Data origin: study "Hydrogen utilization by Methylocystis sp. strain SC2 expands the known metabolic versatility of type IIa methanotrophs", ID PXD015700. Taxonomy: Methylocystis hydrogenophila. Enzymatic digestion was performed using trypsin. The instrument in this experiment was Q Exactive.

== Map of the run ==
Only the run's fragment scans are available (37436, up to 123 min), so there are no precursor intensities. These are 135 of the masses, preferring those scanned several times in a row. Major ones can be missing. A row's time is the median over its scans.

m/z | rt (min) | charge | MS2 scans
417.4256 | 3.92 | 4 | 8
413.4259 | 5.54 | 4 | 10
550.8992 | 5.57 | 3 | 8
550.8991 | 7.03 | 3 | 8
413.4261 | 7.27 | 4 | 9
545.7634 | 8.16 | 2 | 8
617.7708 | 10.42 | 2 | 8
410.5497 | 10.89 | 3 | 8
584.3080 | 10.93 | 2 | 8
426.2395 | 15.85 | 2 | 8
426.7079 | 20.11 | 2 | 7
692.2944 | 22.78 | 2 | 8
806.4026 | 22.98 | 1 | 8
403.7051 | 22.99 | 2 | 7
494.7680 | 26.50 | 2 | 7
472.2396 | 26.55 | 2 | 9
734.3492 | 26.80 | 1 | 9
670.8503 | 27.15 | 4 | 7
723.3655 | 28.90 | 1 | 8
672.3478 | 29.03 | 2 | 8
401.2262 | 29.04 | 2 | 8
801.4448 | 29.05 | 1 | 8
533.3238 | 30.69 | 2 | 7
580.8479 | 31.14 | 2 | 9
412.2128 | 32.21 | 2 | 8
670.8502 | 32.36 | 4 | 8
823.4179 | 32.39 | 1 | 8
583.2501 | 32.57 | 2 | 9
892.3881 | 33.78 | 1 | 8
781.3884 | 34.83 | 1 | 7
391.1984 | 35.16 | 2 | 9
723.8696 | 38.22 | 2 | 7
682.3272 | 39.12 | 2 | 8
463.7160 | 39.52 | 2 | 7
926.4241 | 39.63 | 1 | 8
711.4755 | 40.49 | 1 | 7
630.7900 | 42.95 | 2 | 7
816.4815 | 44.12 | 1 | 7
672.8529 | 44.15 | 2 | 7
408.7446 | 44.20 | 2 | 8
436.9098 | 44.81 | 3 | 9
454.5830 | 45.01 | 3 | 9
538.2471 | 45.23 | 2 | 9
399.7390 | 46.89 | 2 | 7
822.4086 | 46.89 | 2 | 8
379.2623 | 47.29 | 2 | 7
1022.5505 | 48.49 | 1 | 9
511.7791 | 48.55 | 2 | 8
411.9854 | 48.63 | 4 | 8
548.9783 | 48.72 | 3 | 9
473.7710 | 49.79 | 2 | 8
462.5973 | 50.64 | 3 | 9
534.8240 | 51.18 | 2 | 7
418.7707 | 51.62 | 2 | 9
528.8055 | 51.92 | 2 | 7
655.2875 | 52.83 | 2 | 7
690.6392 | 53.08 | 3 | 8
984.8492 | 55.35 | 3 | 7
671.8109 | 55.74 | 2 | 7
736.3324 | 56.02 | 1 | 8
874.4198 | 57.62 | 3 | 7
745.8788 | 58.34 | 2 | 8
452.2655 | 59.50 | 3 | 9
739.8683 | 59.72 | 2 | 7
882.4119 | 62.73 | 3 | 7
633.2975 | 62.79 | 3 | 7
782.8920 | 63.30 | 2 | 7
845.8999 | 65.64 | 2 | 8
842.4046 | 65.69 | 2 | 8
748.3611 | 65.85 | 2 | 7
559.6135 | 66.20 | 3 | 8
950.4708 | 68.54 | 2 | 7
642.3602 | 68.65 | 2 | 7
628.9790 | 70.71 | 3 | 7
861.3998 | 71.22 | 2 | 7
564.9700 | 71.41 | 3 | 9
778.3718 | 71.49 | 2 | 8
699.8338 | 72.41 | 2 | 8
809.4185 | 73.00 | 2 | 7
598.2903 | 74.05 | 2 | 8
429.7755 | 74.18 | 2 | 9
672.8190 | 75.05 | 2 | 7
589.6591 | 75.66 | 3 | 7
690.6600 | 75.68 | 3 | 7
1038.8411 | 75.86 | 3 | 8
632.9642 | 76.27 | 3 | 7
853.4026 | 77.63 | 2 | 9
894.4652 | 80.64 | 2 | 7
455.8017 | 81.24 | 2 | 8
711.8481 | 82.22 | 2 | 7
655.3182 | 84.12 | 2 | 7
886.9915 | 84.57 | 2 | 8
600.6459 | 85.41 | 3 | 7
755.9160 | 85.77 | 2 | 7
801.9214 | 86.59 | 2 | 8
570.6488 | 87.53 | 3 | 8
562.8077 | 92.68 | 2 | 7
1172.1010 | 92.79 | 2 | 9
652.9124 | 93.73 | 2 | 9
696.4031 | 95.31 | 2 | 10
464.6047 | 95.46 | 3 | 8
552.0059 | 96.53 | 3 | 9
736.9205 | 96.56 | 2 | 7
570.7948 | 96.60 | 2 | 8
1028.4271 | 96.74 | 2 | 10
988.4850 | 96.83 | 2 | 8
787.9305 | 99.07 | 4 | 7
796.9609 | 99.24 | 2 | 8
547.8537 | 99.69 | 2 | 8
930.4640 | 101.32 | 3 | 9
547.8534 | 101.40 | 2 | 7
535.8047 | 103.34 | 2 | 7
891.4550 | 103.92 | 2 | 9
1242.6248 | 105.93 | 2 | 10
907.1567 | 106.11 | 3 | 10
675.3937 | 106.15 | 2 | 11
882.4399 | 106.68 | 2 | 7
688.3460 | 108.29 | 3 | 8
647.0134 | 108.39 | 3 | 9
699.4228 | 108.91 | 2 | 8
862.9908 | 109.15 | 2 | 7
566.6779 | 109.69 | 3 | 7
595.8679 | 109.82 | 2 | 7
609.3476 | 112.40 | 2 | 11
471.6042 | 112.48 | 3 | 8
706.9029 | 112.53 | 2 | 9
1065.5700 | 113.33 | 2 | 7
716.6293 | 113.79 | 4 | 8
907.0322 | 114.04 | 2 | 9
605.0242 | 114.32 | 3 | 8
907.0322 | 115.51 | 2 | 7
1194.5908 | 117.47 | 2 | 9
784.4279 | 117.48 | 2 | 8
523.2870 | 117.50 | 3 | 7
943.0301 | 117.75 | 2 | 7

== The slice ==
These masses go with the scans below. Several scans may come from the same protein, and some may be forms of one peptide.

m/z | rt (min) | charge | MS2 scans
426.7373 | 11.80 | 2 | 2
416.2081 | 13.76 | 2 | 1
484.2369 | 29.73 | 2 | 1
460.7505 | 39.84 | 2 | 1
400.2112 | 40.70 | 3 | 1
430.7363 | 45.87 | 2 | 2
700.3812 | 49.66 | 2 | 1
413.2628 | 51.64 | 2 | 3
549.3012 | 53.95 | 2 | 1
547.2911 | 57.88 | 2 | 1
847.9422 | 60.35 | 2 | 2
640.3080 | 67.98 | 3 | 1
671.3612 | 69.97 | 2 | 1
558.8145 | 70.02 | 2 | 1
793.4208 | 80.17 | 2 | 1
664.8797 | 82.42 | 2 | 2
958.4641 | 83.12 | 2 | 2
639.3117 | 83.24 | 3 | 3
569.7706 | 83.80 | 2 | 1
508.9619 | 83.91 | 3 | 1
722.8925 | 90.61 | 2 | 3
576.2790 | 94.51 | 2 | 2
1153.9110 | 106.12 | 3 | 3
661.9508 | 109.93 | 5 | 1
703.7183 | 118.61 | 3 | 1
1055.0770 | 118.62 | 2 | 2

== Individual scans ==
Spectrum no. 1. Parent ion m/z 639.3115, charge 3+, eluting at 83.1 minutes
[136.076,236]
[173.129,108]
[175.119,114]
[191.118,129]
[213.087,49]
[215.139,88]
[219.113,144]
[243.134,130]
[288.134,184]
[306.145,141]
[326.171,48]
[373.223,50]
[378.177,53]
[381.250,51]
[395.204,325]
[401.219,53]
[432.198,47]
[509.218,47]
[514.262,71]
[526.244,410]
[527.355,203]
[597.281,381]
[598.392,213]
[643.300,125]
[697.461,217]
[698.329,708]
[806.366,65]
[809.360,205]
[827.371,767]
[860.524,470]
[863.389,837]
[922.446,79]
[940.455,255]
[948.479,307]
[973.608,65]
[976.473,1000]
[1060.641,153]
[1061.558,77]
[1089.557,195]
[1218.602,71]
Peptide: IREDEYGLLETAMGYR, almost certain, 99%
Source protein: FAD-binding protein (F7D13_10745, A0ABX6EKN9, Methylocystis rosea)
Fragment annotation:
- 136.08: imm. Y
- 175.12: y1
- 191.12: b3-H2O²⁺
- 215.14: LE-CO internal
- 243.13: LE internal
- 378.18: y3-NH3
- 395.20: y3
- 432.20: b7²⁺
- 509.22: y4-NH3
- 514.26: b4
- 526.24: y4
- 597.28: y5
- 643.30: b5
- 698.33: y6
- 806.37: b6
- 809.36: y7-H2O
- 827.37: y7
- 863.39: b7
- 922.45: y8-H2O
- 940.46: y8
- 948.48: a8
- 976.47: b8
- 1061.56: a9
- 1089.56: b9
- 1218.60: b10

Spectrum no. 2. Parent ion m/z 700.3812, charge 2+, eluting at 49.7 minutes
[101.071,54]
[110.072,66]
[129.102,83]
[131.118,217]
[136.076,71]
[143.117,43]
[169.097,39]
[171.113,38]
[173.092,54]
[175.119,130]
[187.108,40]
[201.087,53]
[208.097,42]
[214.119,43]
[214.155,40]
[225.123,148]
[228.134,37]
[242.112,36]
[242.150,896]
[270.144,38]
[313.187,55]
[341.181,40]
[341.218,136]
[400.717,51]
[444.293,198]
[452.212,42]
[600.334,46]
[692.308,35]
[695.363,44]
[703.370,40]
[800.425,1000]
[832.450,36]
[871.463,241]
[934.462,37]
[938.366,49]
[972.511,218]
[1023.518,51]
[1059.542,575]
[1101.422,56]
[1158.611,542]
Peptide: LQVSTAPGSDGIVR, almost certain, 99%
Source protein: EAL domain-containing protein (F7D13_13925, A0ABX6EJT6, Methylocystis rosea)
Fragment annotation:
- 101.07: imm. Q
- 143.12: GI-CO internal
- 169.10: AP internal
- 171.11: GI internal
- 173.09: TA internal
- 175.12: y1
- 187.11: VS internal
- 214.16: a2
- 225.12: b2-NH3
- 228.13: QV internal
- 242.11: PGS internal
- 242.15: b2
- 270.14: TAP internal
- 341.22: b3
- 400.72: y8²⁺
- 444.29: y4
- 600.33: b6
- 703.37: y7
- 800.43: y8
- 871.46: y9
- 972.51: y10
- 1059.54: y11
- 1158.61: y12

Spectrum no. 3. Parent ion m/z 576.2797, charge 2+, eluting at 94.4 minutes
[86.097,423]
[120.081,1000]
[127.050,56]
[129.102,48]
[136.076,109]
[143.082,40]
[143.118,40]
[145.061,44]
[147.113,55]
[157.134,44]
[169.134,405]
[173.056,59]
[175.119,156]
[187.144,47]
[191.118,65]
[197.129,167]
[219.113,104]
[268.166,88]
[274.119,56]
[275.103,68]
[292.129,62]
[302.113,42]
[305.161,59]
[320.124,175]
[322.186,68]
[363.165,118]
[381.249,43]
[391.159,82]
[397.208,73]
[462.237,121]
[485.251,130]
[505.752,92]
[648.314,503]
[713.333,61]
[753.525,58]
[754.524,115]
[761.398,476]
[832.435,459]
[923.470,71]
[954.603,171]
Peptide: none found

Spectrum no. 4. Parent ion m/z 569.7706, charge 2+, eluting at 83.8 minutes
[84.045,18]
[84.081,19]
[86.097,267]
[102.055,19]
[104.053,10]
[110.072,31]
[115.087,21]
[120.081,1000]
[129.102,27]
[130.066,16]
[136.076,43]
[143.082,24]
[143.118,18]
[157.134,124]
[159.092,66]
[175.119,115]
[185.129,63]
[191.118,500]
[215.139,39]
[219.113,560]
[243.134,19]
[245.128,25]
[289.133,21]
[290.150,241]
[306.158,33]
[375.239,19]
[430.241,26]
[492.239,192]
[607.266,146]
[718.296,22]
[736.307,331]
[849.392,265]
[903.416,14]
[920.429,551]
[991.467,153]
Peptide: FAALEDWMR, almost certain, 99%
Source protein: FAD-dependent oxidoreductase (F7D13_12695, A0ABX6ELN0, Methylocystis rosea)
Fragment annotation:
- 84.05: imm. E-H2O
- 86.10: imm. L/I
- 102.06: imm. E
- 104.05: imm. M
- 115.09: AA-CO internal
- 120.08: imm. F
- 143.08: AA internal
- 157.13: AL-CO internal
- 159.09: imm. W
- 175.12: y1
- 185.13: AL internal
- 191.12: a2
- 215.14: LE-CO internal
- 219.11: b2
- 243.13: LE internal
- 289.13: y2-NH3
- 290.15: b3
- 306.16: y2
- 492.24: y3
- 607.27: y4
- 718.30: y5-H2O
- 736.31: y5
- 849.39: y6
- 920.43: y7
- 991.47: y8

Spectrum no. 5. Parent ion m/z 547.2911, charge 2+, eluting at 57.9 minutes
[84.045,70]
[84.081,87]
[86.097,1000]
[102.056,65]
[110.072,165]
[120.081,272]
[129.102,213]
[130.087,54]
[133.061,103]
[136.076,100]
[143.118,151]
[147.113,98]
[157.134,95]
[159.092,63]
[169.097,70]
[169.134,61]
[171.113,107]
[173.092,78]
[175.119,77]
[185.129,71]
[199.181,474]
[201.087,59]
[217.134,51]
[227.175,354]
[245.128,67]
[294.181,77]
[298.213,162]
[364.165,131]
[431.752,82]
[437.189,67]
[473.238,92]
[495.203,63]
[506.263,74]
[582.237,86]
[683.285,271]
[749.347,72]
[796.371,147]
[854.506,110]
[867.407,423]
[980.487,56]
Peptide: ILAITSMC[+57.0215]GK, almost certain, 99%
Source protein: Amidinotransferase (EHO51_11005, A0A3G8M5H4, Methylocystis rosea)
Fragment annotation:
- 84.08: imm. K-NH3
- 86.10: imm. L/I
- 129.10: y1-H2O
- 130.09: y1-NH3
- 147.11: y1
- 157.13: LA-CO internal
- 185.13: LA internal
- 199.18: a2
- 227.18: b2
- 298.21: b3
- 364.17: y3
- 495.20: y4
- 582.24: y5
- 683.29: y6
- 796.37: y7
- 867.41: y8
- 980.49: y9

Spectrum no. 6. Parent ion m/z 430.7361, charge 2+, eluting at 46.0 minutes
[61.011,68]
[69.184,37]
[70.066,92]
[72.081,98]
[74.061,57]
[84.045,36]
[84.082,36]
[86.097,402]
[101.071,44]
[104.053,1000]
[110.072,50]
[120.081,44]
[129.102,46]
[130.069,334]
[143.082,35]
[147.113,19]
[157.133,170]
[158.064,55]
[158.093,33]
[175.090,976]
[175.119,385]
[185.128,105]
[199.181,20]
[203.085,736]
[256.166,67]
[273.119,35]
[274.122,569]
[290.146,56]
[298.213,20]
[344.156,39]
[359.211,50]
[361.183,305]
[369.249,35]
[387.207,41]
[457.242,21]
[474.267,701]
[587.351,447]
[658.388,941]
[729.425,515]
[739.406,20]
Peptide: MAALLADR, almost certain, 99%
Source protein: FAD-binding protein (F7D13_10745, A0ABX6EKN9, Methylocystis rosea)
Fragment annotation:
- 86.10: imm. L/I
- 104.05: imm. M
- 143.08: AA internal
- 157.13: AL-CO internal
- 158.09: y1-NH3
- 175.09: a2
- 175.12: y1
- 185.13: AL internal
- 203.09: b2
- 256.17: AAL internal
- 273.12: y2-NH3
- 274.12: b3
- 290.15: y2
- 298.21: ALL internal
- 344.16: y3-NH3
- 359.21: a4
- 361.18: y3
- 369.25: AALL internal
- 387.21: b4
- 457.24: y4-NH3
- 474.27: y4
- 587.35: y5
- 658.39: y6
- 729.43: y7

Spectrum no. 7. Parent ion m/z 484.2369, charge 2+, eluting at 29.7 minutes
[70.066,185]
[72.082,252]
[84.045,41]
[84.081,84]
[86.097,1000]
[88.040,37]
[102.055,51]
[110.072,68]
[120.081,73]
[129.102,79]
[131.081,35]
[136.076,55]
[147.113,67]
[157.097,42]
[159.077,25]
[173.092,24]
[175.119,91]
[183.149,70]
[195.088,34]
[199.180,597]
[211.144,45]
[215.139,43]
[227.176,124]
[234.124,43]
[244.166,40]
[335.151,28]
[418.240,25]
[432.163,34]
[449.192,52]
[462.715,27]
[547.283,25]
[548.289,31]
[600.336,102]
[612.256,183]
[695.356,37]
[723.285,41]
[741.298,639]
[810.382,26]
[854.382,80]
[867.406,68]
Peptide: LIEYNC[+57.0215]R, almost certain, 99%
Source protein: Phosphoribosylamine--glycine ligase (purD, A0ABX6EJS2, Methylocystis rosea)
Fragment annotation:
- 84.05: imm. E-H2O
- 86.10: imm. L/I
- 102.06: imm. E
- 136.08: imm. Y
- 175.12: y1
- 199.18: a2
- 227.18: b2
- 335.15: y2
- 432.16: y3-NH3
- 449.19: y3
- 612.26: y4
- 723.29: y5-H2O
- 741.30: y5
- 854.38: y6

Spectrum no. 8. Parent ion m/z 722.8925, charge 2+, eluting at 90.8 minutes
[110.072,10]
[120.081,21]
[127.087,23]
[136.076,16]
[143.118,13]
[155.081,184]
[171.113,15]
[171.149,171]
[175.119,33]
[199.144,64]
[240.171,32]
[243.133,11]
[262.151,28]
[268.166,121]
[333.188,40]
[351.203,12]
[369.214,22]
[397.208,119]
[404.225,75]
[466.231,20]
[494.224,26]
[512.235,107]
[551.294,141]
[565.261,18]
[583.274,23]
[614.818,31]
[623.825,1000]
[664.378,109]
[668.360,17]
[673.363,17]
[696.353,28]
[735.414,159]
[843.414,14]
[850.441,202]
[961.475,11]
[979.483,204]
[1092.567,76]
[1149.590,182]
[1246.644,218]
Peptide: VVPGLEDALFAASR, almost certain, 99%
Source protein: FAD-binding protein (F7D13_10745, A0ABX6EKN9, Methylocystis rosea)
Fragment annotation:
- 120.08: imm. F
- 127.09: PG-CO internal
- 143.12: GL-CO internal
- 155.08: PG internal
- 171.11: GL internal
- 171.15: a2
- 175.12: y1
- 199.14: b2
- 243.13: LE internal
- 262.15: y2
- 268.17: PGL internal
- 333.19: y3
- 397.21: PGLE internal
- 404.23: y4
- 512.24: PGLED internal
- 551.29: y5
- 583.27: PGLEDA internal
- 614.82: y12-H2O²⁺
- 623.83: y12²⁺
- 664.38: y6
- 673.36: y13²⁺
- 735.41: y7
- 850.44: y8
- 961.48: y9-H2O
- 979.48: y9
- 1092.57: y10
- 1149.59: y11
- 1246.64: y12

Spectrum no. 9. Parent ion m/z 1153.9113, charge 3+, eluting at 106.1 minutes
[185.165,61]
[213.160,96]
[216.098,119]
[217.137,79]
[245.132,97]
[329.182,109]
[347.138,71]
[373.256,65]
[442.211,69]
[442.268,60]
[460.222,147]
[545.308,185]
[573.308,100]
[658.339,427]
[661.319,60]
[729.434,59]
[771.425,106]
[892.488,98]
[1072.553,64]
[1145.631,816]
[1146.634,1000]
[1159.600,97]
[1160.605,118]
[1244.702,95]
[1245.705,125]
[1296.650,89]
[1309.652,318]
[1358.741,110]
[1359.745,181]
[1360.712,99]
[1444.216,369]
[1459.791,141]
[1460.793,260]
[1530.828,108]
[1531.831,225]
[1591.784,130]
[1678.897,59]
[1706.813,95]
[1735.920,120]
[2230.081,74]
Peptide: no peptide assigned
A peptide near this m/z would explain some peaks: IVIDEGFATNVPGVYAIGDVVR [z=2] - b2 213.16, y3 373.26, y5 545.31, y8 892.49, y11 1145.63, b11 1159.60, y12 1244.70, y13 1358.74, y14 1459.79, y15 1530.83

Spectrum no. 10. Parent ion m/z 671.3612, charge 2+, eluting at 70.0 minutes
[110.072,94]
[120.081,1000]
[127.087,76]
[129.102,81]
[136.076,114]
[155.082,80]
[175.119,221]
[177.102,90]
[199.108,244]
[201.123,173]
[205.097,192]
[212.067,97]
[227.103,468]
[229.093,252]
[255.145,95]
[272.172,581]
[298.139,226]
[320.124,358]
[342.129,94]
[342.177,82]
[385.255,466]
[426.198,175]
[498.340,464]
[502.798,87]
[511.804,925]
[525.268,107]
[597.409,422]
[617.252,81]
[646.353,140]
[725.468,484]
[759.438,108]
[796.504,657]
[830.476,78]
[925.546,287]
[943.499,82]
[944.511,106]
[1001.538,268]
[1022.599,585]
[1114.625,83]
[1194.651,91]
Peptide: FGDPEAQVILPR, almost certain, 99%
Source protein: Phosphoribosylamine--glycine ligase (purD, A0ABX6EJS2, Methylocystis rosea)
Fragment annotation:
- 120.08: imm. F
- 175.12: y1
- 177.10: a2
- 199.11: PE-CO internal
- 205.10: b2
- 227.10: PE internal
- 255.15: y2-NH3
- 272.17: y2
- 298.14: PEA internal
- 320.12: b3
- 342.13: DPE internal
- 385.26: y3
- 426.20: PEAQ internal
- 498.34: y4
- 502.80: y9-H2O²⁺
- 511.80: y9²⁺
- 525.27: PEAQV internal
- 597.41: y5
- 617.25: b6
- 725.47: y6
- 796.50: y7
- 925.55: y8
- 1022.60: y9
- 1194.65: y11

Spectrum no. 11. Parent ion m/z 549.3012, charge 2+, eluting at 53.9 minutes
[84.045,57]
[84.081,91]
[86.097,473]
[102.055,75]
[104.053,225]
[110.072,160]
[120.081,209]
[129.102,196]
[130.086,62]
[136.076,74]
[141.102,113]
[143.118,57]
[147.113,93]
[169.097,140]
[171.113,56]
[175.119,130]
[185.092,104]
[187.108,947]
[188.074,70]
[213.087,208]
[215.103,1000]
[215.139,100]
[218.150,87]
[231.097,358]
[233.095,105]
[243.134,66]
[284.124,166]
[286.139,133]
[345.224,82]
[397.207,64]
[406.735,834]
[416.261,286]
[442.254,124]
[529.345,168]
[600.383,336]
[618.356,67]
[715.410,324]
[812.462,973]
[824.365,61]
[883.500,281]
Peptide: DVAPDALAVAR, almost certain, 99%
Source protein: Bifunctional protein GlmU (glmU, A0ABX6ELW7, Methylocystis rosea)
Fragment annotation:
- 86.10: imm. L/I
- 141.10: AP-CO internal
- 143.12: VA-CO internal
- 169.10: AP internal
- 171.11: VA internal
- 175.12: y1
- 185.09: PD-CO internal
- 187.11: a2
- 213.09: PD internal
- 215.10: b2
- 284.12: APD internal
- 286.14: b3
- 345.22: y3
- 397.21: PDAL internal
- 406.74: y8²⁺
- 416.26: y4
- 442.25: y9²⁺
- 529.35: y5
- 600.38: y6
- 715.41: y7
- 812.46: y8
- 883.50: y9

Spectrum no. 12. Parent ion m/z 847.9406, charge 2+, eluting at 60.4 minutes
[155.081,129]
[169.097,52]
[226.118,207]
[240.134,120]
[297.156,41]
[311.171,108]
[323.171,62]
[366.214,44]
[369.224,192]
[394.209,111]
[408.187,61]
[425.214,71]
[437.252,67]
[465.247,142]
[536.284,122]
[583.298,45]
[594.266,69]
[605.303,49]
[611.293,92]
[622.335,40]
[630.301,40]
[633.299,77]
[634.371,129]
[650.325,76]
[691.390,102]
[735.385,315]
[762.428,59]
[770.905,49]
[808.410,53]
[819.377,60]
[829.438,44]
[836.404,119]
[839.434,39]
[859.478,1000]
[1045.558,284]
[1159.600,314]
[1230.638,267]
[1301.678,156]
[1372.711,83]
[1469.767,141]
Peptide: not identified

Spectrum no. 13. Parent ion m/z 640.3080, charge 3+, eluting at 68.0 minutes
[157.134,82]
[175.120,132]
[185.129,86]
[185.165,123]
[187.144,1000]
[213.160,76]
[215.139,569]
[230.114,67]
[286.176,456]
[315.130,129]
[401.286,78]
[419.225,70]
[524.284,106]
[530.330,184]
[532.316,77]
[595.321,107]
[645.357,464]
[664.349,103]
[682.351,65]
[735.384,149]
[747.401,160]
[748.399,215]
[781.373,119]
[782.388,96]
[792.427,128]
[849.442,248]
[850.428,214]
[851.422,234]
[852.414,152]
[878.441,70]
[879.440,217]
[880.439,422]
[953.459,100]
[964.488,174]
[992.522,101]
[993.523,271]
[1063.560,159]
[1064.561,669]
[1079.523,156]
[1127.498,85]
Peptide: TTAHLASASDDGFDELIR, almost certain, 99%
Source protein: FAD-dependent oxidoreductase (F7D13_12695, A0ABX6ELN0, Methylocystis rosea)
Fragment annotation:
- 175.12: y1
- 230.11: ASA internal
- 401.29: y3
- 524.28: b5
- 530.33: y4
- 595.32: b6
- 645.36: y5
- 664.35: b7-H2O
- 682.35: b7
- 735.38: b8-H2O
- 792.43: y6
- 849.44: y7
- 1127.50: b12

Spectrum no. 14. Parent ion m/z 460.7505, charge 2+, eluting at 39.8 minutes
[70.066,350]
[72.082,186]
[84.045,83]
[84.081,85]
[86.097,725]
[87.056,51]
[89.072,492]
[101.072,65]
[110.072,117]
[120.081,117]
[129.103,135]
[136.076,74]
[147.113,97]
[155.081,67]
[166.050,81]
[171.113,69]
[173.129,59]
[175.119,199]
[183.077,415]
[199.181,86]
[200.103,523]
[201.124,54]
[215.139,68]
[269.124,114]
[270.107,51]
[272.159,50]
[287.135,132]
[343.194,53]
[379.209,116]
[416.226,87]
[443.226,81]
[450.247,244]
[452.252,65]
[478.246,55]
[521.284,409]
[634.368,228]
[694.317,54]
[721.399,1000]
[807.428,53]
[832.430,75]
Peptide: AQSLAAGFR, almost certain, 99%
Source protein: Amidinotransferase (EHO51_11005, A0A3G8M5H4, Methylocystis rosea)
Fragment annotation:
- 84.05: imm. Q-NH3
- 86.10: imm. L/I
- 101.07: imm. Q
- 120.08: imm. F
- 173.13: SL-CO internal
- 175.12: y1
- 183.08: b2-NH3
- 200.10: b2
- 201.12: SL internal
- 269.12: b3-H2O
- 270.11: b3-NH3
- 272.16: SLA internal
- 287.14: b3
- 379.21: y3
- 416.23: y8-H2O²⁺
- 450.25: y4
- 521.28: y5
- 634.37: y6
- 721.40: y7
- 832.43: y8-NH3

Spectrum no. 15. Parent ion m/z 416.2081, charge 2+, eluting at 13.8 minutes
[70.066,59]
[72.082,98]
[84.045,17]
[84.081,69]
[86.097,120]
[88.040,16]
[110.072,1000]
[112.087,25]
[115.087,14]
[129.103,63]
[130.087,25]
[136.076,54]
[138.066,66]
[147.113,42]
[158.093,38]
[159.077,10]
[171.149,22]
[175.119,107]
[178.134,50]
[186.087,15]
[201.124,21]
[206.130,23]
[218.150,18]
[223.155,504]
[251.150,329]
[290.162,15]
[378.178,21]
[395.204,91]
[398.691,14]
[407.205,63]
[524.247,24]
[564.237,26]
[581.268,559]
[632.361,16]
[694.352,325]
Peptide: HLGEGYR, almost certain, 99%
Source protein: Amidinotransferase (EHO51_11005, A0A3G8M5H4, Methylocystis rosea)
Fragment annotation:
- 84.05: imm. E-H2O
- 86.10: imm. L/I
- 110.07: imm. H
- 112.09: imm. R-NH3
- 136.08: imm. Y
- 158.09: y1-NH3
- 175.12: y1
- 223.16: a2
- 251.15: b2
- 290.16: b3-H2O
- 378.18: y3-NH3
- 395.20: y3
- 407.21: precursor-H2O²⁺
- 524.25: y4
- 564.24: y5-NH3
- 581.27: y5
- 694.35: y6

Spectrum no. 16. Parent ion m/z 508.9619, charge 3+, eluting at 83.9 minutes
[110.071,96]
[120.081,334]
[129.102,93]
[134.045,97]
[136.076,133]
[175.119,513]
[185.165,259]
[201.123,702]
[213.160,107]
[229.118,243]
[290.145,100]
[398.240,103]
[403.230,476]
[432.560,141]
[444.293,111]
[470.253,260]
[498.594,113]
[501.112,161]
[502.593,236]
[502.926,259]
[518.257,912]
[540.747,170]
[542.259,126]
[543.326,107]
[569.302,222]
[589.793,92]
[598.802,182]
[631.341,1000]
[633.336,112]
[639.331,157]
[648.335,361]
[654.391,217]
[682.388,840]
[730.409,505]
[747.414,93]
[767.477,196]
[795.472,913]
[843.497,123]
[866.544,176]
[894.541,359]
Peptide: DVRPTILVIDIDR, almost certain, 99%
Source protein: EAL domain-containing protein (F7D13_13925, A0ABX6EJT6, Methylocystis rosea)
Fragment annotation:
- 175.12: y1
- 185.17: LV-CO internal
- 201.12: ID-CO internal
- 213.16: LV internal
- 229.12: ID internal
- 290.15: y2
- 398.24: b7²⁺
- 403.23: y3
- 518.26: y4
- 569.30: b5
- 631.34: y5
- 654.39: a6
- 682.39: b6
- 730.41: y6
- 767.48: a7
- 795.47: b7
- 843.50: y7
- 866.54: a8
- 894.54: b8

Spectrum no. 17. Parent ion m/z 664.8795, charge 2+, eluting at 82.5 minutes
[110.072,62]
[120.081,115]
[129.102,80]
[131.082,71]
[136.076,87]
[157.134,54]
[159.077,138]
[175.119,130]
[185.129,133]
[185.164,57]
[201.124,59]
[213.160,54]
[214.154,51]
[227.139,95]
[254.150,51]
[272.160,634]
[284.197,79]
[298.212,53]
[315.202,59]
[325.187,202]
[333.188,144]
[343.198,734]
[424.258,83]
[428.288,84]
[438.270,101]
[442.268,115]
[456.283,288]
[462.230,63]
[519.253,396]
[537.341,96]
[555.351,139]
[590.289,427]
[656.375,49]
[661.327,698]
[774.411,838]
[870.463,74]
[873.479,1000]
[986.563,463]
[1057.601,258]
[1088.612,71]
Peptide: SALAIVLAAGEGTR, almost certain, 99%
Source protein: Bifunctional protein GlmU (glmU, A0ABX6ELW7, Methylocystis rosea)
Fragment annotation:
- 131.08: a2
- 157.13: AL-CO internal
- 159.08: b2
- 175.12: y1
- 185.13: AL internal
- 185.16: IV-CO internal
- 213.16: IV internal
- 254.15: b3-H2O
- 272.16: b3
- 284.20: AIV internal
- 298.21: LAI internal
- 315.20: a4
- 325.19: b4-H2O
- 333.19: y3
- 343.20: b4
- 428.29: a5
- 438.27: b5-H2O
- 456.28: b5
- 462.23: y4
- 519.25: y5
- 537.34: b6-H2O
- 555.35: b6
- 590.29: y6
- 661.33: y7
- 774.41: y8
- 873.48: y9
- 986.56: y10
- 1057.60: y11

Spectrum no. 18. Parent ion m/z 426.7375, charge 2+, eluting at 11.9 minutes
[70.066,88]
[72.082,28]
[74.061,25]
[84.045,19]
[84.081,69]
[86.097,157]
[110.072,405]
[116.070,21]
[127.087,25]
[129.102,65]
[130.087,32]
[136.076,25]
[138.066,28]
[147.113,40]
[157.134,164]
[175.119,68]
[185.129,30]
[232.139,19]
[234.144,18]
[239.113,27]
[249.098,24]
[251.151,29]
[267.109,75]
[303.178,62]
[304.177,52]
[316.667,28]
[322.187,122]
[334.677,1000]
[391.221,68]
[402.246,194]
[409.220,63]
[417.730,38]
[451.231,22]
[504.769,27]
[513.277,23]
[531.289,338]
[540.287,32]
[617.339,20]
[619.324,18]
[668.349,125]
Peptide: ALHEVAGR, almost certain, 99%
Source protein: Bifunctional protein GlmU (glmU, A0ABX6ELW7, Methylocystis rosea)
Fragment annotation:
- 72.08: imm. V
- 84.05: imm. E-H2O
- 86.10: imm. L/I
- 110.07: imm. H
- 157.13: a2
- 175.12: y1
- 185.13: b2
- 232.14: y2
- 239.11: HE-CO internal
- 249.10: HE-H2O internal
- 251.15: LH internal
- 267.11: HE internal
- 303.18: y3
- 304.18: b3-H2O
- 322.19: b3
- 334.68: y6²⁺
- 391.22: y7²⁺
- 402.25: y4
- 417.73: precursor-H2O²⁺
- 451.23: b4
- 513.28: y5-H2O
- 531.29: y5
- 668.35: y6

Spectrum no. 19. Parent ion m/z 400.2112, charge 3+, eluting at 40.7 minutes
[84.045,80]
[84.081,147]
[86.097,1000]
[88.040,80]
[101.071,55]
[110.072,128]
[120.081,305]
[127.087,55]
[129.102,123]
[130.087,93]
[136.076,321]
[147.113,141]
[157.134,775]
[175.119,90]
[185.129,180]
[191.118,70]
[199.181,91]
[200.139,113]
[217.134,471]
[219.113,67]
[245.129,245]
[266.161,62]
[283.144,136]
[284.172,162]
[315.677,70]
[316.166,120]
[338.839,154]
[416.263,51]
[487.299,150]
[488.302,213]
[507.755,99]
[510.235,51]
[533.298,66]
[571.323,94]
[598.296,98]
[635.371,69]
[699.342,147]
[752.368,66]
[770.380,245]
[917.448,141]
Peptide: ALPFATAQDHK, almost certain, 98%
Source protein: Phosphoribosylamine--glycine ligase (purD, A0ABX6EJS2, Methylocystis rosea)
Fragment annotation:
- 84.05: imm. Q-NH3
- 84.08: imm. K-NH3
- 86.10: imm. L/I
- 88.04: imm. D
- 101.07: imm. Q
- 110.07: imm. H
- 120.08: imm. F
- 129.10: y1-H2O
- 130.09: y1-NH3
- 147.11: y1
- 157.13: a2
- 185.13: b2
- 191.12: FA-CO internal
- 217.13: PF-CO internal
- 219.11: FA internal
- 245.13: PF internal
- 266.16: y2-H2O
- 284.17: y2
- 316.17: PFA internal
- 338.84: y9³⁺
- 507.76: y9²⁺
- 510.24: y4-NH3
- 598.30: y5
- 699.34: y6
- 752.37: y7-H2O
- 770.38: y7
- 917.45: y8

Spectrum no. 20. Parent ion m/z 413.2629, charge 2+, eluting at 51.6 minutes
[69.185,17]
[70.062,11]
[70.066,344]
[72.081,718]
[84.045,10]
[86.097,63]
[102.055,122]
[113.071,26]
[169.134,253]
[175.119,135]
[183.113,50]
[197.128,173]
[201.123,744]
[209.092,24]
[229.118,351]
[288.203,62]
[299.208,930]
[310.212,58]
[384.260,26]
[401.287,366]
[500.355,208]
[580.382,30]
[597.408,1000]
Peptide: VEPVLLR, almost certain, 99%
Source protein: FAD-binding protein (F7D13_10745, A0ABX6EKN9, Methylocystis rosea)
Fragment annotation:
- 70.07: imm. P
- 72.08: imm. V
- 84.05: imm. E-H2O
- 86.10: imm. L/I
- 102.06: imm. E
- 169.13: PV-CO internal
- 175.12: y1
- 197.13: PV internal
- 201.12: a2
- 229.12: b2
- 288.20: y2
- 299.21: y5²⁺
- 310.21: PVL internal
- 384.26: y3-NH3
- 401.29: y3
- 500.36: y4
- 580.38: y5-NH3
- 597.41: y5

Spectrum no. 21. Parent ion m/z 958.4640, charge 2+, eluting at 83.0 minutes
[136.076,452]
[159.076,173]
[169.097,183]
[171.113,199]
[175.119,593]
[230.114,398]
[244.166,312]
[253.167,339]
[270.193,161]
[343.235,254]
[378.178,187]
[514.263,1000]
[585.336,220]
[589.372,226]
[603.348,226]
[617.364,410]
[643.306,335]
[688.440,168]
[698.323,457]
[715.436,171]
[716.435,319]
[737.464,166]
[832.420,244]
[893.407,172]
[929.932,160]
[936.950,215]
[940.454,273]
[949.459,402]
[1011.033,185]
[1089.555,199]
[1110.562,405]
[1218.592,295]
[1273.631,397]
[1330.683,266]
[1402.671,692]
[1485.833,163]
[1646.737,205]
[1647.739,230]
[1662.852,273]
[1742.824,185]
Same neutral mass as scan 1, at another charge and at about the same time. Recurring here: scan 1's b4, b5, b9, b10, y1, y6 and y8.
Peptide: IREDEYGLLETAMGYR, almost certain, 99%
Source protein: FAD-binding protein (F7D13_10745, A0ABX6EKN9, Methylocystis rosea)
Fragment annotation:
- 136.08: imm. Y
- 171.11: GL internal
- 175.12: y1
- 253.17: b2-NH3
- 270.19: b2
- 378.18: y3-NH3
- 514.26: b4
- 643.31: b5
- 698.32: y6
- 893.41: y15-NH3²⁺
- 940.45: y8
- 949.46: precursor-H2O²⁺
- 1089.56: b9
- 1110.56: y10
- 1218.59: b10
- 1273.63: y11
- 1402.67: y12
- 1646.74: y14
- 1647.74: y14+i

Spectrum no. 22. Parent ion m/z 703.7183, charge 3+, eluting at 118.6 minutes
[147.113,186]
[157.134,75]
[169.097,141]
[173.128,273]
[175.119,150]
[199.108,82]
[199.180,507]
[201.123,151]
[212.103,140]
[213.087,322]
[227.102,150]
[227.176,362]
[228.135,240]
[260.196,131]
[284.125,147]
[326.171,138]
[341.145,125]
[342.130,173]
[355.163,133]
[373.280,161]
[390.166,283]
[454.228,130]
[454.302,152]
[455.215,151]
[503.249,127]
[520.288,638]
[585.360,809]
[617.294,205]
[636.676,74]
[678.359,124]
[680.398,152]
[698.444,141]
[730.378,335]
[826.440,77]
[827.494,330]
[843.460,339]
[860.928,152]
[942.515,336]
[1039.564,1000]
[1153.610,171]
Peptide: LLINPEYINPDELPDILK, almost certain, 99%
Source protein: Amidinotransferase (EHO51_11005, A0A3G8M5H4, Methylocystis rosea)
Fragment annotation:
- 147.11: y1
- 199.11: PE-CO internal
- 199.18: a2
- 212.10: NP internal
- 213.09: PD internal
- 227.10: PE internal
- 227.18: b2
- 228.14: IN internal
- 260.20: y2
- 326.17: LPD internal
- 341.15: NPE internal
- 342.13: PDE internal
- 373.28: y3
- 390.17: PEY internal
- 454.23: INPE internal
- 454.30: b4
- 455.22: PDEL internal
- 503.25: PEYI internal
- 520.29: y9²⁺
- 585.36: y5
- 617.29: PEYIN internal
- 680.40: b6
- 698.44: y6
- 826.44: b7-NH3
- 827.49: y7
- 843.46: b7
- 942.52: y8
- 1039.56: y9
- 1153.61: y10

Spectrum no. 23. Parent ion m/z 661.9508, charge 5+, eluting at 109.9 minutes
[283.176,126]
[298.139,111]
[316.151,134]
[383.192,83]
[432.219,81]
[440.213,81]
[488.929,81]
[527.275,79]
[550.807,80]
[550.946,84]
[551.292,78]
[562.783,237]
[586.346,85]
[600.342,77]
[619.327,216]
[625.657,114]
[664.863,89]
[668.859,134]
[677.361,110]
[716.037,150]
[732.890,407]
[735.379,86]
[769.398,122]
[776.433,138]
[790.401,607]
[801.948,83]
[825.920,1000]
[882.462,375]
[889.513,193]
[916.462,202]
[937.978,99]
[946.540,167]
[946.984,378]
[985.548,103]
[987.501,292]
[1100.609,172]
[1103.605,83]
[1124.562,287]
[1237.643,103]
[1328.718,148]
Peptide: DVVIEPHVVIGPGVEIADGAVIHAFSHLEGAR isolated at M+2, highly likely, 90%
Source protein: Bifunctional protein GlmU (glmU, A0ABX6ELW7, Methylocystis rosea)
Fragment annotation:
- 383.19: PGVE internal
- 432.22: y4
- 488.93: y14³⁺
- 527.28: y15³⁺
- 550.95: y16³⁺
- 562.78: y10²⁺
- 619.33: y11²⁺
- 668.86: y12²⁺
- 716.04: y21³⁺
- 732.89: y14²⁺
- 769.40: y7
- 790.40: b7
- 825.92: y16²⁺
- 882.46: y17²⁺
- 916.46: y8
- 937.98: y18-H2O²⁺
- 946.98: y18²⁺
- 987.50: y9
- 1124.56: y10
- 1237.64: y11

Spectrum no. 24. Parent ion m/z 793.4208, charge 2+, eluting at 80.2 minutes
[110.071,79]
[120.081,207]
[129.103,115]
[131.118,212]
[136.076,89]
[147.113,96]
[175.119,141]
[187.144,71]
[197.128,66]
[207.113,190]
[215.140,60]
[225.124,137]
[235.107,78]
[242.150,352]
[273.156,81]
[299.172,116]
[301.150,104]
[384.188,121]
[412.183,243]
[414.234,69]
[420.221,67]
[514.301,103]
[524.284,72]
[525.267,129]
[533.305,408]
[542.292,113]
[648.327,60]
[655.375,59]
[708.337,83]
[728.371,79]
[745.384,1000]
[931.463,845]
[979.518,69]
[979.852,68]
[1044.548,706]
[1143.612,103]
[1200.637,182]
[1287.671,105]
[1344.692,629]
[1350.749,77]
Peptide: LQGSGVIWPDLGSTR, almost certain, 99%
Source protein: EAL domain-containing protein (F7D13_13925, A0ABX6EJT6, Methylocystis rosea)
Fragment annotation:
- 175.12: y1
- 225.12: b2-NH3
- 242.15: b2
- 299.17: b3
- 301.15: GSGV internal
- 420.22: y4
- 514.30: a6
- 524.28: b6-H2O
- 525.27: b6-NH3
- 533.31: y5
- 542.29: b6
- 648.33: y6
- 655.38: b7
- 745.38: y7
- 931.46: y8
- 1044.55: y9
- 1143.61: y10
- 1200.64: y11
- 1287.67: y12
- 1344.69: y13

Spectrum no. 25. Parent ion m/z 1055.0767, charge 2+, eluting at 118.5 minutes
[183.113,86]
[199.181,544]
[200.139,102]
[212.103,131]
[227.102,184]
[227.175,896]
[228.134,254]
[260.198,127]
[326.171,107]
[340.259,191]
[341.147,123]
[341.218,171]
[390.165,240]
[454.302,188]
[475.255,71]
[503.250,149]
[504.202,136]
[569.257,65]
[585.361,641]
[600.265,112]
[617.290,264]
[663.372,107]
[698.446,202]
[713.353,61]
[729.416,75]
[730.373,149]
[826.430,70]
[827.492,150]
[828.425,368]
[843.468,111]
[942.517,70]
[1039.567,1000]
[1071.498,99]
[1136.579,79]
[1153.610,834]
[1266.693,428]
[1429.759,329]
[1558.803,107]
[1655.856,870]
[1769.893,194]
Same neutral mass as scan 22, at another charge and at about the same time. Shared peaks include scan 22's b7, y2, y5, y6, y7, y8, y9 and y10.
Peptide: LLINPEYINPDELPDILK, almost certain, 99%
Source protein: Amidinotransferase (EHO51_11005, A0A3G8M5H4, Methylocystis rosea)
Fragment annotation:
- 199.18: a2
- 200.14: IN-CO internal
- 212.10: NP internal
- 227.10: PE internal
- 227.18: b2
- 228.13: IN internal
- 260.20: y2
- 326.17: LPD internal
- 340.26: b3
- 341.15: NPE internal
- 341.22: LIN internal
- 390.17: PEY internal
- 454.30: b4
- 503.25: PEYI internal
- 585.36: y5
- 617.29: PEYIN internal
- 663.37: b6-NH3
- 698.45: y6
- 826.43: b7-NH3
- 827.49: y7
- 828.43: y14²⁺
- 843.47: b7
- 942.52: y8
- 1039.57: y9
- 1136.58: y10-NH3
- 1153.61: y10
- 1266.69: y11
- 1429.76: y12
- 1558.80: y13
- 1655.86: y14
- 1769.89: y15

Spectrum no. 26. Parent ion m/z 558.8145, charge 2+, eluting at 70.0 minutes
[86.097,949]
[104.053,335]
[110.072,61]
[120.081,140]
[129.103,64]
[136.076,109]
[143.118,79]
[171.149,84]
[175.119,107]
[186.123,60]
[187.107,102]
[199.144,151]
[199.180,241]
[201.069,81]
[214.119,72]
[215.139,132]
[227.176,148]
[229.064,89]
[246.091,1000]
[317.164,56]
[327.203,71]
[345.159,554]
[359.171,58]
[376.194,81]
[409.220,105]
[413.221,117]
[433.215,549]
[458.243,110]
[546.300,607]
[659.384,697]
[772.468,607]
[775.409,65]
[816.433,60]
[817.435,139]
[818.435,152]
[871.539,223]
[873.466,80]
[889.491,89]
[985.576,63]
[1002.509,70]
Peptide: MNVLLIGSGGR, almost certain, 99%
Source protein: Phosphoribosylamine--glycine ligase (purD, A0ABX6EJS2, Methylocystis rosea)
Fragment annotation:
- 86.10: imm. L/I
- 104.05: imm. M
- 175.12: y1
- 186.12: NV-CO internal
- 199.18: LL-CO internal
- 214.12: NV internal
- 227.18: LL internal
- 229.06: b2-NH3
- 246.09: b2
- 317.16: a3
- 327.20: NVL internal
- 345.16: b3
- 359.17: y4-NH3
- 376.19: y4
- 433.22: y5
- 458.24: b4
- 546.30: y6
- 659.38: y7
- 772.47: y8
- 871.54: y9
- 985.58: y10

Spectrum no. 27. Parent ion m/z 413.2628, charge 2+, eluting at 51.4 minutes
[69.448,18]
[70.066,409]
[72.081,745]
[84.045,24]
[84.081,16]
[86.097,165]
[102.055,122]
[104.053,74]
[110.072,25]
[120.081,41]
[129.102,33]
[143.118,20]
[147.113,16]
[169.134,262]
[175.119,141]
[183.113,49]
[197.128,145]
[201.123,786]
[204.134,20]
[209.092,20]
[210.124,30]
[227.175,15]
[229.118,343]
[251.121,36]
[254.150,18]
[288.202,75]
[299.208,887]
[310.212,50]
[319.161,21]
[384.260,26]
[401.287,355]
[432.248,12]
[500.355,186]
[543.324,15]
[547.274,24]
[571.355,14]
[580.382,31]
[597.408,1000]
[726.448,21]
The same precursor as scan 20 and at about the same time. Shared peaks include scan 20's b2, y1, y2, y3, y4, y5 and y5²⁺.
Peptide: VEPVLLR, almost certain, 99%
Source protein: FAD-binding protein (F7D13_10745, A0ABX6EKN9, Methylocystis rosea)
Fragment annotation:
- 70.07: imm. P
- 72.08: imm. V
- 84.05: imm. E-H2O
- 86.10: imm. L/I
- 102.06: imm. E
- 169.13: PV-CO internal
- 175.12: y1
- 197.13: PV internal
- 201.12: a2
- 227.18: LL internal
- 229.12: b2
- 288.20: y2
- 299.21: y5²⁺
- 310.21: PVL internal
- 384.26: y3-NH3
- 401.29: y3
- 500.36: y4
- 580.38: y5-NH3
- 597.41: y5
- 726.45: y6

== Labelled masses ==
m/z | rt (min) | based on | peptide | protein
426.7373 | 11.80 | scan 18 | ALHEVAGR | glmU
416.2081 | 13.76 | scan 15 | HLGEGYR | Amidinotransferase (A0A3G8M5H4)
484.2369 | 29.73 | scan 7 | LIEYNC[+57.0215]R | purD
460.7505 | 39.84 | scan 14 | AQSLAAGFR | Amidinotransferase (A0A3G8M5H4)
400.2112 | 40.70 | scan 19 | ALPFATAQDHK | purD
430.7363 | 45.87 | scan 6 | MAALLADR | FAD-binding protein (A0ABX6EKN9)
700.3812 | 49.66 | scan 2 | LQVSTAPGSDGIVR | EAL domain-containing protein (A0ABX6EJT6)
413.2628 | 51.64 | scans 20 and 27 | VEPVLLR | FAD-binding protein (A0ABX6EKN9)
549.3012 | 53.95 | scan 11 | DVAPDALAVAR | glmU
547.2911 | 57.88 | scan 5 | ILAITSMC[+57.0215]GK | Amidinotransferase (A0A3G8M5H4)
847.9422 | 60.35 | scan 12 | unknown | -
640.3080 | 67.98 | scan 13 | TTAHLASASDDGFDELIR | FAD-dependent oxidoreductase (A0ABX6ELN0)
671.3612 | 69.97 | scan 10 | FGDPEAQVILPR | purD
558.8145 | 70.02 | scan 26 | MNVLLIGSGGR | purD
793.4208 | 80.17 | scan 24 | LQGSGVIWPDLGSTR | EAL domain-containing protein (A0ABX6EJT6)
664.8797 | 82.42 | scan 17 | SALAIVLAAGEGTR | glmU
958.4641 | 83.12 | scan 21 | IREDEYGLLETAMGYR | FAD-binding protein (A0ABX6EKN9)
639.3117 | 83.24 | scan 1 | IREDEYGLLETAMGYR | FAD-binding protein (A0ABX6EKN9)
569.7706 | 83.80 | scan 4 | FAALEDWMR | FAD-dependent oxidoreductase (A0ABX6ELN0)
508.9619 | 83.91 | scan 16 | DVRPTILVIDIDR | EAL domain-containing protein (A0ABX6EJT6)
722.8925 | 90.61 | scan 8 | VVPGLEDALFAASR | FAD-binding protein (A0ABX6EKN9)
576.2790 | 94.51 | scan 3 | unknown | -
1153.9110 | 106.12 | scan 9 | unknown | -
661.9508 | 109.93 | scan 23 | DVVIEPHVVIGPGVEIADGAVIHAFSHLEGAR isolated at M+2 | glmU
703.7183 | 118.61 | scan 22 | LLINPEYINPDELPDILK | Amidinotransferase (A0A3G8M5H4)
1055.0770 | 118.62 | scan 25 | LLINPEYINPDELPDILK | Amidinotransferase (A0A3G8M5H4)

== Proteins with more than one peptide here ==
- Scans 1, 6, 8, 20, 21 and 27: 4 peptides of FAD-binding protein (F7D13_10745, A0ABX6EKN9, Methylocystis rosea). These scans cover residues 59-72, 118-124, 283-290 and 376-391 of its 548 residues.
- Scans 2, 16 and 24: 3 peptides of EAL domain-containing protein (F7D13_13925, A0ABX6EJT6, Methylocystis rosea). These scans cover residues 50-63, 102-116 and 553-565 of its 955 residues.
- Scans 4 and 13: 2 peptides of FAD-dependent oxidoreductase (F7D13_12695, A0ABX6ELN0, Methylocystis rosea). These scans cover residues 71-88 and 311-319 of its 507 residues.
- Scans 5, 14, 15, 22 and 25: 4 peptides of Amidinotransferase (EHO51_11005, A0A3G8M5H4, Methylocystis rosea). These scans cover residues 57-65, 229-235, 261-278 and 295-304 of its 370 residues.
- Scans 7, 10, 19 and 26: 4 peptides of Phosphoribosylamine--glycine ligase (purD, A0ABX6EJS2, Methylocystis rosea). These scans cover residues 1-11, 203-213 and 280-298 of its 427 residues.
- Scans 11, 17, 18 and 23: 4 peptides of Bifunctional protein GlmU (glmU, A0ABX6ELW7, Methylocystis rosea). These scans cover residues 6-19, 27-34, 276-307 and 418-428 of its 453 residues.